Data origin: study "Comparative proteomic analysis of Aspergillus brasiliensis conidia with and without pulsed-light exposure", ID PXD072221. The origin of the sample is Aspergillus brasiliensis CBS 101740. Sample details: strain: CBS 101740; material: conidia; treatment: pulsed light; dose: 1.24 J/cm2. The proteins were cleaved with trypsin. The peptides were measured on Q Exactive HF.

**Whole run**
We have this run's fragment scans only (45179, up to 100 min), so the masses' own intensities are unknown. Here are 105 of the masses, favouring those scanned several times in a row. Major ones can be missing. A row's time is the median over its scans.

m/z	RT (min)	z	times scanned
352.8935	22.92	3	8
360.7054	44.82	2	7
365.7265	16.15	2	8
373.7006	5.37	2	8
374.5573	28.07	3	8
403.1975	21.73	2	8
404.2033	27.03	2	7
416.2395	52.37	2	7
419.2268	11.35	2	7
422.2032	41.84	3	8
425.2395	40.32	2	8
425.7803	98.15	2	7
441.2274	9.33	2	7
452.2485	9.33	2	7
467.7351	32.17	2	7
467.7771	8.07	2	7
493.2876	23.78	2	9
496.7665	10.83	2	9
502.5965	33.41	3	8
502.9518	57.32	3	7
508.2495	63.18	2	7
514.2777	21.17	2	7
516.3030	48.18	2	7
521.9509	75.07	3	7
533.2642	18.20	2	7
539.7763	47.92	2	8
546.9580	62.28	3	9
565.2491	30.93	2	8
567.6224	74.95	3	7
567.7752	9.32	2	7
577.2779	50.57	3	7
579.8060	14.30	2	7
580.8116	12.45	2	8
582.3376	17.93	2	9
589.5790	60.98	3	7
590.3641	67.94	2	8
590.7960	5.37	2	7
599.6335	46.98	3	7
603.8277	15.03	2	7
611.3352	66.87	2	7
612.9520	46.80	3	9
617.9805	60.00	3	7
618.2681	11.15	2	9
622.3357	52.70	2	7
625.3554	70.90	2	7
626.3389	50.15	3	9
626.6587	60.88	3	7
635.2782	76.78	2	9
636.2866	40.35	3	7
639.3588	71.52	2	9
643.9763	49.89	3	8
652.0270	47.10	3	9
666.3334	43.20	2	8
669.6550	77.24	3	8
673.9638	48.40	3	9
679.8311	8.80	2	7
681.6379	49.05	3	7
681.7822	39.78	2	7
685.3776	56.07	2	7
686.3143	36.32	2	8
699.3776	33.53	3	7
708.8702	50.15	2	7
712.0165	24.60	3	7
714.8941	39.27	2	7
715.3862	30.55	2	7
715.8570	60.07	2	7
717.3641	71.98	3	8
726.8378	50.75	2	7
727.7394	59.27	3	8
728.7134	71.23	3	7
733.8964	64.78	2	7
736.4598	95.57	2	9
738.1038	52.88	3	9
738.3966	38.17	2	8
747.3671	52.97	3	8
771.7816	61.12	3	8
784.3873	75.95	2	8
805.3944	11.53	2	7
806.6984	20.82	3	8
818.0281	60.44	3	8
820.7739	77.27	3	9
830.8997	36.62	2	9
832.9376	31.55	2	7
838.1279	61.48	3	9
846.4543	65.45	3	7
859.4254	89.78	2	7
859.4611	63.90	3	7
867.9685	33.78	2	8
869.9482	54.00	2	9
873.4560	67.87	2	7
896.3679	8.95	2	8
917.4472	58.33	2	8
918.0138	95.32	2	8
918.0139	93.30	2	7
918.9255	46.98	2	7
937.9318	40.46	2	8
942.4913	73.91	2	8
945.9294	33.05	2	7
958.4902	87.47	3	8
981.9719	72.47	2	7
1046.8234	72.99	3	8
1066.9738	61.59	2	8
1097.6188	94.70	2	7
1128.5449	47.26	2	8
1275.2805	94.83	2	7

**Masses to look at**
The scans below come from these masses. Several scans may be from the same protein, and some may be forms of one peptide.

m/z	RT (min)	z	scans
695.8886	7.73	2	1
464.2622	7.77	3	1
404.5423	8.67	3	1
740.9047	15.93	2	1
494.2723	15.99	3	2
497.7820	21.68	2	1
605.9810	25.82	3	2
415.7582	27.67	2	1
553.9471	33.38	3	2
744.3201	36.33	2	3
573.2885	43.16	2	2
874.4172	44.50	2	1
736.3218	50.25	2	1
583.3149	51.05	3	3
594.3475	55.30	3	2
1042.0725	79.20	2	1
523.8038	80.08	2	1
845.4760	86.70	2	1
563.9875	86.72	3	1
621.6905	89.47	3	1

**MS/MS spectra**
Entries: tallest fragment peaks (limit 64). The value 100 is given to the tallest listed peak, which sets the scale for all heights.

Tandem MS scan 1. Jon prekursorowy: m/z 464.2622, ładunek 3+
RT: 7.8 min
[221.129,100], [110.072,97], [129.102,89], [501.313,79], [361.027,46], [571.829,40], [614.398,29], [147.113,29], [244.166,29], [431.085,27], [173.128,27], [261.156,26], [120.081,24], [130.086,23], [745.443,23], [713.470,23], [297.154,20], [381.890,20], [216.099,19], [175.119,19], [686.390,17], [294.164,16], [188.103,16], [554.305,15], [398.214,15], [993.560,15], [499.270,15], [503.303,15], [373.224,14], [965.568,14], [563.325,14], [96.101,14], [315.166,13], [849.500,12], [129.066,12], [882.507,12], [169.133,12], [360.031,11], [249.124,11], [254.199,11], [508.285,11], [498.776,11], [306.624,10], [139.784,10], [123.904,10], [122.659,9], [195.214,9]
Assignment: TFHRPVVGVHNK
Est. probability: 99%
Alternatives: nothing close
Protein: DUF676 domain-containing protein (ASPBRDRAFT_171236, A0A1L9URE2)
Matched peaks:
221.13 → a2
110.07 → immonium H
129.10 → y1-H2O
571.83 → y10++
147.11 → y1
261.16 → y2
120.08 → immonium F
130.09 → y1-NH3
554.31 → y5
398.21 → y3
993.56 → b9
503.30 → y9++
965.57 → a9
849.50 → y8
249.12 → b2
Looks chimeric with: NTVIPTRK, 2+, precursor 464.78. Ions: b2 216.10, b3 315.17, y4 501.31, y5 614.40, y6 713.47

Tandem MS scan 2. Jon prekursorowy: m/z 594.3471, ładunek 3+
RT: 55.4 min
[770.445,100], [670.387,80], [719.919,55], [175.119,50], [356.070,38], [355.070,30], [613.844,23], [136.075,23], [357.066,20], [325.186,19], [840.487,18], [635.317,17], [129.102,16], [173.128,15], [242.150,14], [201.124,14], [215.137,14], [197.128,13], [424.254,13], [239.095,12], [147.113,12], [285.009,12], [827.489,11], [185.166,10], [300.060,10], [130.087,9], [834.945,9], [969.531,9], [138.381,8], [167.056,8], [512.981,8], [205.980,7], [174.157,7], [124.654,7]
Assignment: GAITVITREPNLIIDR
Est. probability: 90%
Alternatives: nothing close
Protein: Rieske domain-containing protein (ASPBRDRAFT_200894, A0A1L9U4J5)
Matched peaks:
770.45 → y13++
670.39 → y11++
719.92 → y12++
175.12 → y1
613.84 → y10++
325.19 → b4-H2O
840.49 → y7
173.13 → TV-CO internal
242.15 → b3
201.12 → TV internal
215.14 → IT internal
197.13 → IT-H2O internal
424.25 → b5-H2O
969.53 → y8

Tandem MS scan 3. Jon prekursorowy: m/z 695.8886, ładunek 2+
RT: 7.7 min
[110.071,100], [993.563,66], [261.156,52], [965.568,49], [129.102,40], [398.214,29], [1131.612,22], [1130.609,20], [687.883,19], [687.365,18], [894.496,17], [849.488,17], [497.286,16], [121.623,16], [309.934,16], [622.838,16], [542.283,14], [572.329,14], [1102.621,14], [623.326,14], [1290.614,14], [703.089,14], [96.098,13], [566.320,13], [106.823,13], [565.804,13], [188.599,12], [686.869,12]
The same neutral mass as scan 1, in a different charge state and at about the same time. Recurring here: scan 1's b9, y2, y3 and y8.
Assignment: TFHRPVVGVHNK
Est. probability: 90%
Alternatives: nothing close
Protein: DUF676 domain-containing protein (ASPBRDRAFT_171236, A0A1L9URE2)
Matched peaks:
110.07 → immonium H
993.56 → b9
261.16 → y2
965.57 → a9
129.10 → y1-H2O
398.21 → y3
1131.61 → b10 isotope
1130.61 → b10
687.37 → parent-NH3++
894.50 → b8
849.49 → y8
497.29 → y4
622.84 → b11++
542.28 → b4
1102.62 → a10
565.80 → b10++

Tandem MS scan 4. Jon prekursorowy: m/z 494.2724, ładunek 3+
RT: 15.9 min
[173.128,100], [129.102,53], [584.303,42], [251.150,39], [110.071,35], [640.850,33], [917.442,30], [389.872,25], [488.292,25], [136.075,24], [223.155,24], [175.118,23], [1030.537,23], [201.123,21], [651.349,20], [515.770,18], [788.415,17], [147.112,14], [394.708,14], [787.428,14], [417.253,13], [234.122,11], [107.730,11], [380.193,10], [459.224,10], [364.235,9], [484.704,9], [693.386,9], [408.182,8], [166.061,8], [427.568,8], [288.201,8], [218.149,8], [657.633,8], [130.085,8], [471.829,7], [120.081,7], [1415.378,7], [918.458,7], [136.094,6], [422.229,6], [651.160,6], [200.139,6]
Assignment: SILHIEHYANKR
Est. probability: 99%
Alternatives: nothing close
Protein: DUF676 domain-containing protein (ASPBRDRAFT_171236, A0A1L9URE2)
Matched peaks:
173.13 → a2
584.30 → y9++
251.15 → LH internal
110.07 → immonium H
640.85 → y10++
917.44 → y7
389.87 → y9+++
488.29 → y4
136.08 → immonium Y
223.16 → LH-CO internal
175.12 → y1
1030.54 → y8
201.12 → b2
651.35 → y5
515.77 → y8++
788.42 → y6
394.71 → y6++
417.25 → y3
380.19 → HIE internal
459.22 → y7++
693.39 → b6

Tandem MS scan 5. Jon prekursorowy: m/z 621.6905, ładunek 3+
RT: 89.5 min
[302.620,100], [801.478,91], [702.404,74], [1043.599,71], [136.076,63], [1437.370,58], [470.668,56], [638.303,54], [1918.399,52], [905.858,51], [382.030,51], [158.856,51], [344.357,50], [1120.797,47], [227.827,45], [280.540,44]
Assignment: TATFSISILQVIDTVVR
Est. probability: 60%
Alternatives: nothing close
Protein: ATP-dependent RNA helicase FAL1 (ASPBRDRAFT_71910, A0A1L9UW26), if the peptide is right
Matched peaks:
801.48 → y7
702.40 → y6

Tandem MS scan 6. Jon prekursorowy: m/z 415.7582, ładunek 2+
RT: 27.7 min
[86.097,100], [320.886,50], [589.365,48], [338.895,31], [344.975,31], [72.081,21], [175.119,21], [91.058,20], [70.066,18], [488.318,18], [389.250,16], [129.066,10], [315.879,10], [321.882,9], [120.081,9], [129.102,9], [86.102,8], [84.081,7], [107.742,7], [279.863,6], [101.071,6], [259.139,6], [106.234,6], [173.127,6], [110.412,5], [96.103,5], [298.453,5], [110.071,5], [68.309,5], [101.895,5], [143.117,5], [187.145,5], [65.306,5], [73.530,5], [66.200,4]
Assignment: GAITVITR
Est. probability: 99%
Alternatives: nothing close
Protein: Rieske domain-containing protein (ASPBRDRAFT_200894, A0A1L9U4J5)
Matched peaks:
86.10 → immonium L/I
589.37 → y5
72.08 → immonium V
175.12 → y1
488.32 → y4
389.25 → y3
129.07 → b2
101.07 → a2
259.14 → y2-NH3

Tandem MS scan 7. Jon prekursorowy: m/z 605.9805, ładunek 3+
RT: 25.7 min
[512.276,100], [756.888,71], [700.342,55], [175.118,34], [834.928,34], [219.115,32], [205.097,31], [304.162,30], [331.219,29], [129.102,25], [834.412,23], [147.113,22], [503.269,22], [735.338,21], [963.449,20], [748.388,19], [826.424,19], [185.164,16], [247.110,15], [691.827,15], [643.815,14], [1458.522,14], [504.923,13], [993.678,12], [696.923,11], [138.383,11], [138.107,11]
Assignment: FGVLNFDHSKPQDRR
Est. probability: 99%
Alternatives: nothing close
Protein: DUF676 domain-containing protein (ASPBRDRAFT_171236, A0A1L9URE2)
Matched peaks:
512.28 → y8++
756.89 → y12++
700.34 → y11++
175.12 → y1
834.93 → y14++
205.10 → b2
304.16 → b3
331.22 → y2
503.27 → y8-H2O++
826.42 → y14-NH3++
691.83 → y11-NH3++
504.92 → y12+++

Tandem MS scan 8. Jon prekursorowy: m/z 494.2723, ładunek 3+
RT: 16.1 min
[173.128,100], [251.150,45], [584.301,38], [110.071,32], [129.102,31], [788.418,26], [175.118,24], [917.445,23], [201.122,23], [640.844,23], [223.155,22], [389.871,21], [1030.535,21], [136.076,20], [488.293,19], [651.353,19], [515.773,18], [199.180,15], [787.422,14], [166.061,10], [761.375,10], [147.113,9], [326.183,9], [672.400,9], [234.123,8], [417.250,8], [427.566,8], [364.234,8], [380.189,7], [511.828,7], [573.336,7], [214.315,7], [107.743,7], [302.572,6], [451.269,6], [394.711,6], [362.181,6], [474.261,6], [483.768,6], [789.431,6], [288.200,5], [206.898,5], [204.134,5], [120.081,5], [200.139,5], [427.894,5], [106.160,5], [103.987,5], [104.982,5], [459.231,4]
Same precursor as scan 4 and at about the same time. Shared peaks include scan 4's y6++, y7, y7++, y8, y8++, y9++, y9+++ and y10++.
Assignment: SILHIEHYANKR
Est. probability: 99%
Alternatives: nothing close
Protein: DUF676 domain-containing protein (ASPBRDRAFT_171236, A0A1L9URE2)
Matched peaks:
173.13 → a2
251.15 → LH internal
584.30 → y9++
110.07 → immonium H
788.42 → y6
175.12 → y1
917.45 → y7
201.12 → b2
640.84 → y10++
223.16 → LH-CO internal
389.87 → y9+++
1030.54 → y8
136.08 → immonium Y
488.29 → y4
651.35 → y5
515.77 → y8++
326.18 → y5++
417.25 → y3
427.57 → y10+++
364.23 → ILH internal
380.19 → HIE internal
451.27 → b4
394.71 → y6++
362.18 → HIE-H2O internal
459.23 → y7++

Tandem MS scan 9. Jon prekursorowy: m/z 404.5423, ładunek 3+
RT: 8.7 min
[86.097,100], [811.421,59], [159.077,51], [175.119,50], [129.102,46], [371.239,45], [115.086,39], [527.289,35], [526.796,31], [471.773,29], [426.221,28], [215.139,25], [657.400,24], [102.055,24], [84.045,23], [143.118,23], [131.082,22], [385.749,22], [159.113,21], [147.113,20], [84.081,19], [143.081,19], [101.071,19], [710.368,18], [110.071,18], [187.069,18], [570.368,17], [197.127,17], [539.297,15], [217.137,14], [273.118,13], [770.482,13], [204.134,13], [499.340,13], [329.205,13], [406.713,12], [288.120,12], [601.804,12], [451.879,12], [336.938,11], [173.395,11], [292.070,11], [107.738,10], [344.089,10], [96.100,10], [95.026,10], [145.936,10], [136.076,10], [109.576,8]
Assignment: TGEITGNIHNR
Est. probability: 99%
Alternatives: nothing close
Protein: DUF676 domain-containing protein (ASPBRDRAFT_171236, A0A1L9URE2)
Matched peaks:
86.10 → immonium L/I
811.42 → y7
159.08 → b2
175.12 → y1
426.22 → y3
102.06 → immonium E
84.05 → immonium E-H2O
131.08 → a2
710.37 → y6
110.07 → immonium H
539.30 → y4
273.12 → TGN internal
288.12 → b3

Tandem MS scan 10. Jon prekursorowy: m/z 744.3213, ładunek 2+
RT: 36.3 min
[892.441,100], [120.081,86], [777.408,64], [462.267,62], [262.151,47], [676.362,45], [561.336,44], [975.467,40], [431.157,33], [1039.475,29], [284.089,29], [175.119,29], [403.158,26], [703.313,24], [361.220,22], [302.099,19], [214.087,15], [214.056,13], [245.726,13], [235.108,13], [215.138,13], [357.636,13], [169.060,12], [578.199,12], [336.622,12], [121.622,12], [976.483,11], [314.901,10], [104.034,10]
Assignment: EGDFM[Oxidation]DTDVTVSR
Est. probability: 99%
Alternatives: nothing close
Protein: DUF676 domain-containing protein (ASPBRDRAFT_171236, A0A1L9URE2)
Matched peaks:
892.44 → y8
120.08 → immonium F
777.41 → y7
462.27 → y4
262.15 → y2
676.36 → y6
561.34 → y5
431.16 → b4-H2O
1039.48 → y9
284.09 → b3-H2O
175.12 → y1
361.22 → y3
302.10 → b3
169.06 → b2-H2O

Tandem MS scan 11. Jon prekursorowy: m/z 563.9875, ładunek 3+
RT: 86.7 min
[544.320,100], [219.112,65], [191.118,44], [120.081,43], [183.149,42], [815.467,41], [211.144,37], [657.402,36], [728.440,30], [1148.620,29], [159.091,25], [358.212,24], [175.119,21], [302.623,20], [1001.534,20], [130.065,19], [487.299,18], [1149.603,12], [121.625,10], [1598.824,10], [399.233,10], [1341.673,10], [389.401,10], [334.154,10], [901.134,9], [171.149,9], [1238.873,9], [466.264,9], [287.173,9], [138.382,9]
Assignment: AFIPIFWSALGAQLR
Est. probability: 99%
Alternatives: nothing close
Protein: Rieske domain-containing protein (ASPBRDRAFT_200894, A0A1L9U4J5)
Matched peaks:
544.32 → y5
219.11 → b2
191.12 → a2
120.08 → immonium F
183.15 → IP-CO internal
815.47 → y8
211.14 → IP internal
657.40 → y6
728.44 → y7
1148.62 → y10
159.09 → immonium W
358.21 → FIP internal
175.12 → y1
487.30 → y4
399.23 → y3-NH3
334.15 → FW internal

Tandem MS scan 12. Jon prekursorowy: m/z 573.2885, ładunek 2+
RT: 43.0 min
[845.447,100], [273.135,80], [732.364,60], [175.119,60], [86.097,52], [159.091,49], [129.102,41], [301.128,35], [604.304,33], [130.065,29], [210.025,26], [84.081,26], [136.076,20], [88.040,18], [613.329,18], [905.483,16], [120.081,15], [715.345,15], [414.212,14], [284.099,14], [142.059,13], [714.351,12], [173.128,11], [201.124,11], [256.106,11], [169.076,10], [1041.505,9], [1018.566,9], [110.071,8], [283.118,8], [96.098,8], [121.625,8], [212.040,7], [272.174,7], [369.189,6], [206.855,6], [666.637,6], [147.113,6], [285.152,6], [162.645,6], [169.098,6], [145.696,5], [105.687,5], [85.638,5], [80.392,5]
Assignment: NWLQSNIDR
Est. probability: 99%
Alternatives: nothing close
Protein: DUF676 domain-containing protein (ASPBRDRAFT_171236, A0A1L9URE2)
Matched peaks:
845.45 → y7
273.14 → a2
732.36 → y6
175.12 → y1
86.10 → immonium L/I
159.09 → immonium W
301.13 → b2
604.30 → y5
88.04 → immonium D
414.21 → b3
284.10 → b2-NH3
714.35 → y6-H2O
283.12 → b2-H2O

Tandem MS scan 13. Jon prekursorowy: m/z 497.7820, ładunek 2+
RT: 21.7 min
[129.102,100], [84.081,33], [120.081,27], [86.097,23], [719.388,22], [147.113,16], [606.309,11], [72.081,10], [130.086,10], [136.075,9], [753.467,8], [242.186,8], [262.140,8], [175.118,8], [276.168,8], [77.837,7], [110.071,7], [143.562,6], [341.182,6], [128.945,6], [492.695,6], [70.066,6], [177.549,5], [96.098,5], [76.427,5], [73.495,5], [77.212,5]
Assignment: FKLSASVDK
Est. probability: 98%
Alternatives: nothing close
Protein: Rieske domain-containing protein (ASPBRDRAFT_200894, A0A1L9U4J5)
Matched peaks:
129.10 → y1-H2O
84.08 → immonium K-NH3
120.08 → immonium F
86.10 → immonium L/I
719.39 → y7
147.11 → y1
606.31 → y6
72.08 → immonium V
130.09 → y1-NH3
262.14 → y2
276.17 → b2

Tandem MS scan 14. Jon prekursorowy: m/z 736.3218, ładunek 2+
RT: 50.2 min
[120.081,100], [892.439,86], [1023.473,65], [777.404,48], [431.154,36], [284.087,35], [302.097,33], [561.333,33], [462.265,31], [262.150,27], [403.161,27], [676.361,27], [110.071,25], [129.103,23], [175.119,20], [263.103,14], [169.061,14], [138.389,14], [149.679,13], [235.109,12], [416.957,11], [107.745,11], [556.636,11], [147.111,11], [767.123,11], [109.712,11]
Compared with scan 10, this peptide measures about 16.00 Da lighter. Recurring here: that scan's b3, y1, y2, y4, y5, y6, y7 and y8. Shifted by that mass: that scan's y9 to 1023.47.
Assignment: EGDFMDTDVTVSR
Est. probability: 99%
Alternatives: nothing close
Protein: DUF676 domain-containing protein (ASPBRDRAFT_171236, A0A1L9URE2)
Matched peaks:
120.08 → immonium F
892.44 → y8
1023.47 → y9
777.40 → y7
431.15 → b4-H2O
284.09 → b3-H2O
302.10 → b3
561.33 → y5
462.27 → y4
262.15 → y2
676.36 → y6
175.12 → y1
263.10 → DF internal
169.06 → b2-H2O
235.11 → DF-CO internal

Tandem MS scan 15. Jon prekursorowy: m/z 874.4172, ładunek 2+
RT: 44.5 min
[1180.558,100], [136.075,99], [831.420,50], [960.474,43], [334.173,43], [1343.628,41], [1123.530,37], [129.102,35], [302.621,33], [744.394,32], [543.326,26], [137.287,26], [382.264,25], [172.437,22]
Assignment: GIYAYGYESPSAVQSR
Est. probability: 90%
Alternatives: nothing close
Protein: ATP-dependent RNA helicase FAL1 (ASPBRDRAFT_71910, A0A1L9UW26)
Matched peaks:
1180.56 → y11
136.08 → immonium Y
831.42 → y8
960.47 → y9
334.17 → b3
1343.63 → y12
1123.53 → y10
744.39 → y7

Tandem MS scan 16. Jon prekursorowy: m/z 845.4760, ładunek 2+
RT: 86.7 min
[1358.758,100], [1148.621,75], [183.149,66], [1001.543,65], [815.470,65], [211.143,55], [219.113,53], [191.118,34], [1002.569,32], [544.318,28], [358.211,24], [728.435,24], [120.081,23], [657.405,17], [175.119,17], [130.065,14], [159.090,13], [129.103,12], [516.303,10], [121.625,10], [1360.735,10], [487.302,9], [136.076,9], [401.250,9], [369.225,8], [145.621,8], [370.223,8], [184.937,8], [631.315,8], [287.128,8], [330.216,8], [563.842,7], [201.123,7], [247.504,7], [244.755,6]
The same neutral mass as scan 11, at another charge and at about the same time. The peaks in common include scan 11's b2, y1, y4, y5, y6, y7, y8 and y10.
Assignment: AFIPIFWSALGAQLR
Est. probability: 99%
Alternatives: nothing close
Protein: Rieske domain-containing protein (ASPBRDRAFT_200894, A0A1L9U4J5)
Matched peaks:
1358.76 → y12
1148.62 → y10
183.15 → IP-CO internal
1001.54 → y9
815.47 → y8
211.14 → IP internal
219.11 → b2
191.12 → a2
544.32 → y5
358.21 → FIP internal
728.44 → y7
120.08 → immonium F
657.41 → y6
175.12 → y1
159.09 → immonium W
487.30 → y4

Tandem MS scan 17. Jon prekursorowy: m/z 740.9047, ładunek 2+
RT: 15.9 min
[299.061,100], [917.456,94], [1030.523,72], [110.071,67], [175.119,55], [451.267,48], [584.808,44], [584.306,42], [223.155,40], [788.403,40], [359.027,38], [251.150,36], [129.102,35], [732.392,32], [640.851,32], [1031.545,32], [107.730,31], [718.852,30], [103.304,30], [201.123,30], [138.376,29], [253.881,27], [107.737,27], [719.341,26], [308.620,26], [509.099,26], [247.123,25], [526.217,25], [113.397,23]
Same neutral mass as scan 8, at another charge and at about the same time. Shared peaks include that scan's b2, b4, y1, y6, y7, y8, y9++ and y10++.
Assignment: SILHIEHYANKR
Est. probability: 99%
Alternatives: nothing close
Protein: DUF676 domain-containing protein (ASPBRDRAFT_171236, A0A1L9URE2)
Matched peaks:
917.46 → y7
1030.52 → y8
110.07 → immonium H
175.12 → y1
451.27 → b4
584.81 → y9++ isotope
584.31 → y9++
223.16 → LH-CO internal
788.40 → y6
251.15 → LH internal
732.39 → parent-NH3++
640.85 → y10++
201.12 → b2

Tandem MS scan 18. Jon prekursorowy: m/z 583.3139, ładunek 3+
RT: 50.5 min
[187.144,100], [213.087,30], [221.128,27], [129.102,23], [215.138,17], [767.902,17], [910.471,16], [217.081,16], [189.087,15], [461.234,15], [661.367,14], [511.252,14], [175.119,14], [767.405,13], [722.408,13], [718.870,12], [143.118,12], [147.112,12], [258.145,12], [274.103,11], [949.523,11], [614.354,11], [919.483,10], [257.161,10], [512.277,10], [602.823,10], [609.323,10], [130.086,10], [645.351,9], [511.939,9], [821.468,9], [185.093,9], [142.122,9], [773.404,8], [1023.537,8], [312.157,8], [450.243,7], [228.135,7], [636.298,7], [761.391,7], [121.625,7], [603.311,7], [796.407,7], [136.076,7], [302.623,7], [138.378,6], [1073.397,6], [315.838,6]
Assignment: TIPDVQAIHQALGEQK
Est. probability: 99%
Alternatives: nothing close
Protein: Rieske domain-containing protein (ASPBRDRAFT_200894, A0A1L9U4J5)
Matched peaks:
187.14 → a2
213.09 → PD internal
129.10 → y1-H2O
215.14 → b2
767.90 → y14++ isotope
910.47 → y8
461.23 → y4
661.37 → y12++
511.25 → PDVQA internal
767.41 → y14++
718.87 → y13++
147.11 → y1
258.15 → y2-NH3
257.16 → y2-H2O
512.28 → y9++
602.82 → y11-H2O++
130.09 → y1-NH3
645.35 → y6
511.94 → y14+++
185.09 → PD-CO internal
773.40 → y7
312.16 → PDV internal
450.24 → QAIH internal
228.14 → VQ internal
603.31 → y11-NH3++

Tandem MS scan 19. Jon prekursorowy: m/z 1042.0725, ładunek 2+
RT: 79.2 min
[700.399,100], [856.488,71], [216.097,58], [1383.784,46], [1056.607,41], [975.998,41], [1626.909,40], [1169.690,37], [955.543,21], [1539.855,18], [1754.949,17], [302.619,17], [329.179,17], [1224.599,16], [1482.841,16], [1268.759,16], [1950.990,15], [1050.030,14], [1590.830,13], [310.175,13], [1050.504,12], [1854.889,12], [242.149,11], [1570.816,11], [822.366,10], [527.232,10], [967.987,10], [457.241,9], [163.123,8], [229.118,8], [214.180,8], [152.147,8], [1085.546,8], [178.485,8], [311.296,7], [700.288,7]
Assignment: SQIQSGVDVLTVGVPESVRI
Est. probability: 99%
Alternatives: nothing close
Protein: Rieske domain-containing protein (ASPBRDRAFT_200894, A0A1L9U4J5)
Matched peaks:
700.40 → y6
856.49 → y8
216.10 → b2
1383.78 → y13
1056.61 → y10
1626.91 → y16
1169.69 → y11
955.54 → y9
1539.86 → y15
1754.95 → y17
329.18 → b3
1482.84 → y14
1268.76 → y12
242.15 → QI internal
457.24 → b4

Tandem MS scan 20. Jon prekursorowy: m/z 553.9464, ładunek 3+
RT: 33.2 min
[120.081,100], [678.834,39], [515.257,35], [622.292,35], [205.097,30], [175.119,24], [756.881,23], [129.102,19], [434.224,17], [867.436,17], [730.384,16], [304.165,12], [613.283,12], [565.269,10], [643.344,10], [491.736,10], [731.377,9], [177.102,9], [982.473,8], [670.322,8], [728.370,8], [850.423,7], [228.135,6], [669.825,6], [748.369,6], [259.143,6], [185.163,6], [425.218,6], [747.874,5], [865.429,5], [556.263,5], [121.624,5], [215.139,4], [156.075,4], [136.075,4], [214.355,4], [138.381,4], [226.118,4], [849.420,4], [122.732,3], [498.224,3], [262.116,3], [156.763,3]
Against scan 7, this peptide measures about 156.10 Da lighter. The peaks in common include that scan's b2, b3 and y1. Shifted by that mass, divided by the ion's charge: that scan's y8++ to 434.22 (y7++ here), y11++ to 622.29 (y10++ here), y12++ to 678.83 (y11++ here), y14++ to 756.88 (y13++ here).
Assignment: FGVLNFDHSKPQDR
Est. probability: 99%
Alternatives: nothing close
Protein: DUF676 domain-containing protein (ASPBRDRAFT_171236, A0A1L9URE2)
Matched peaks:
120.08 → immonium F
678.83 → y11++
515.26 → y4
622.29 → y10++
205.10 → b2
175.12 → y1
756.88 → y13++
434.22 → y7++
867.44 → y7
730.38 → y6
304.17 → b3
613.28 → y10-H2O++
565.27 → y9++
643.34 → y5
491.74 → y8++
177.10 → a2
982.47 → y8
670.32 → y11-NH3++
728.37 → y12++
850.42 → y7-NH3
228.14 → LN internal
669.83 → y11-H2O++
748.37 → y13-NH3++
425.22 → y7-H2O++
747.87 → y13-H2O++
556.26 → y9-H2O++
226.12 → PQ internal
498.22 → y4-NH3
262.12 → NF internal

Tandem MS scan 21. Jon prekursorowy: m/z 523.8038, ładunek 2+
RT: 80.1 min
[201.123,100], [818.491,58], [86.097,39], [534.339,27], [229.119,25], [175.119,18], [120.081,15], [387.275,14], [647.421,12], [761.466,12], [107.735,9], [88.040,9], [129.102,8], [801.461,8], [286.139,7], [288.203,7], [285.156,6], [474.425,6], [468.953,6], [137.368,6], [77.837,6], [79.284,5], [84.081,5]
Assignment: DLGNIFVLR
Est. probability: 99%
Alternatives: nothing close
Protein: Rieske domain-containing protein (ASPBRDRAFT_200894, A0A1L9U4J5)
Matched peaks:
201.12 → a2
818.49 → y7
86.10 → immonium L/I
534.34 → y4
229.12 → b2
175.12 → y1
120.08 → immonium F
387.28 → y3
647.42 → y5
761.47 → y6
88.04 → a1
801.46 → y7-NH3
286.14 → b3
288.20 → y2
285.16 → LGN internal

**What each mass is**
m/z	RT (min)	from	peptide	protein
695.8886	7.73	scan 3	TFHRPVVGVHNK	DUF676 domain-containing protein (A0A1L9URE2)
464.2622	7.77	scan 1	TFHRPVVGVHNK	DUF676 domain-containing protein (A0A1L9URE2)
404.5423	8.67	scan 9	TGEITGNIHNR	DUF676 domain-containing protein (A0A1L9URE2)
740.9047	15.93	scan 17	SILHIEHYANKR	DUF676 domain-containing protein (A0A1L9URE2)
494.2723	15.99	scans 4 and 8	SILHIEHYANKR	DUF676 domain-containing protein (A0A1L9URE2)
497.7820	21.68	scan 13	FKLSASVDK	Rieske domain-containing protein (A0A1L9U4J5)
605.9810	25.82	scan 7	FGVLNFDHSKPQDRR	DUF676 domain-containing protein (A0A1L9URE2)
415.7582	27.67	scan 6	GAITVITR	Rieske domain-containing protein (A0A1L9U4J5)
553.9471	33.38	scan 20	FGVLNFDHSKPQDR	DUF676 domain-containing protein (A0A1L9URE2)
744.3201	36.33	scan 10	EGDFM[Oxidation]DTDVTVSR	DUF676 domain-containing protein (A0A1L9URE2)
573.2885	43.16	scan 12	NWLQSNIDR	DUF676 domain-containing protein (A0A1L9URE2)
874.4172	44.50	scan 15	GIYAYGYESPSAVQSR	ATP-dependent RNA helicase FAL1 (A0A1L9UW26)
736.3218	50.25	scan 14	EGDFMDTDVTVSR	DUF676 domain-containing protein (A0A1L9URE2)
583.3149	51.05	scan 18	TIPDVQAIHQALGEQK	Rieske domain-containing protein (A0A1L9U4J5)
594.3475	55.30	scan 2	GAITVITREPNLIIDR	Rieske domain-containing protein (A0A1L9U4J5)
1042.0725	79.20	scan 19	SQIQSGVDVLTVGVPESVRI	Rieske domain-containing protein (A0A1L9U4J5)
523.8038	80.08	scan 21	DLGNIFVLR	Rieske domain-containing protein (A0A1L9U4J5)
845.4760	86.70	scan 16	AFIPIFWSALGAQLR	Rieske domain-containing protein (A0A1L9U4J5)
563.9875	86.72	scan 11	AFIPIFWSALGAQLR	Rieske domain-containing protein (A0A1L9U4J5)
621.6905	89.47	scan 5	TATFSISILQVIDTVVR (uncertain)	ATP-dependent RNA helicase FAL1 (A0A1L9UW26), if the peptide is right

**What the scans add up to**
- Scans 1, 3, 4, 7, 8, 9, 10, 12, 14, 17 and 20: 7 peptides of DUF676 domain-containing protein (ASPBRDRAFT_171236, A0A1L9URE2). These scans cover residues 158-166, 170-181, 286-308, 314-328 and 369-381 of its 450 residues.
- Scans 2, 6, 11, 13, 16, 18, 19 and 21: 7 peptides of Rieske domain-containing protein (ASPBRDRAFT_200894, A0A1L9U4J5). These scans cover residues 156-171, 246-270, 329-337, 462-476 and 537-556 of its 556 residues.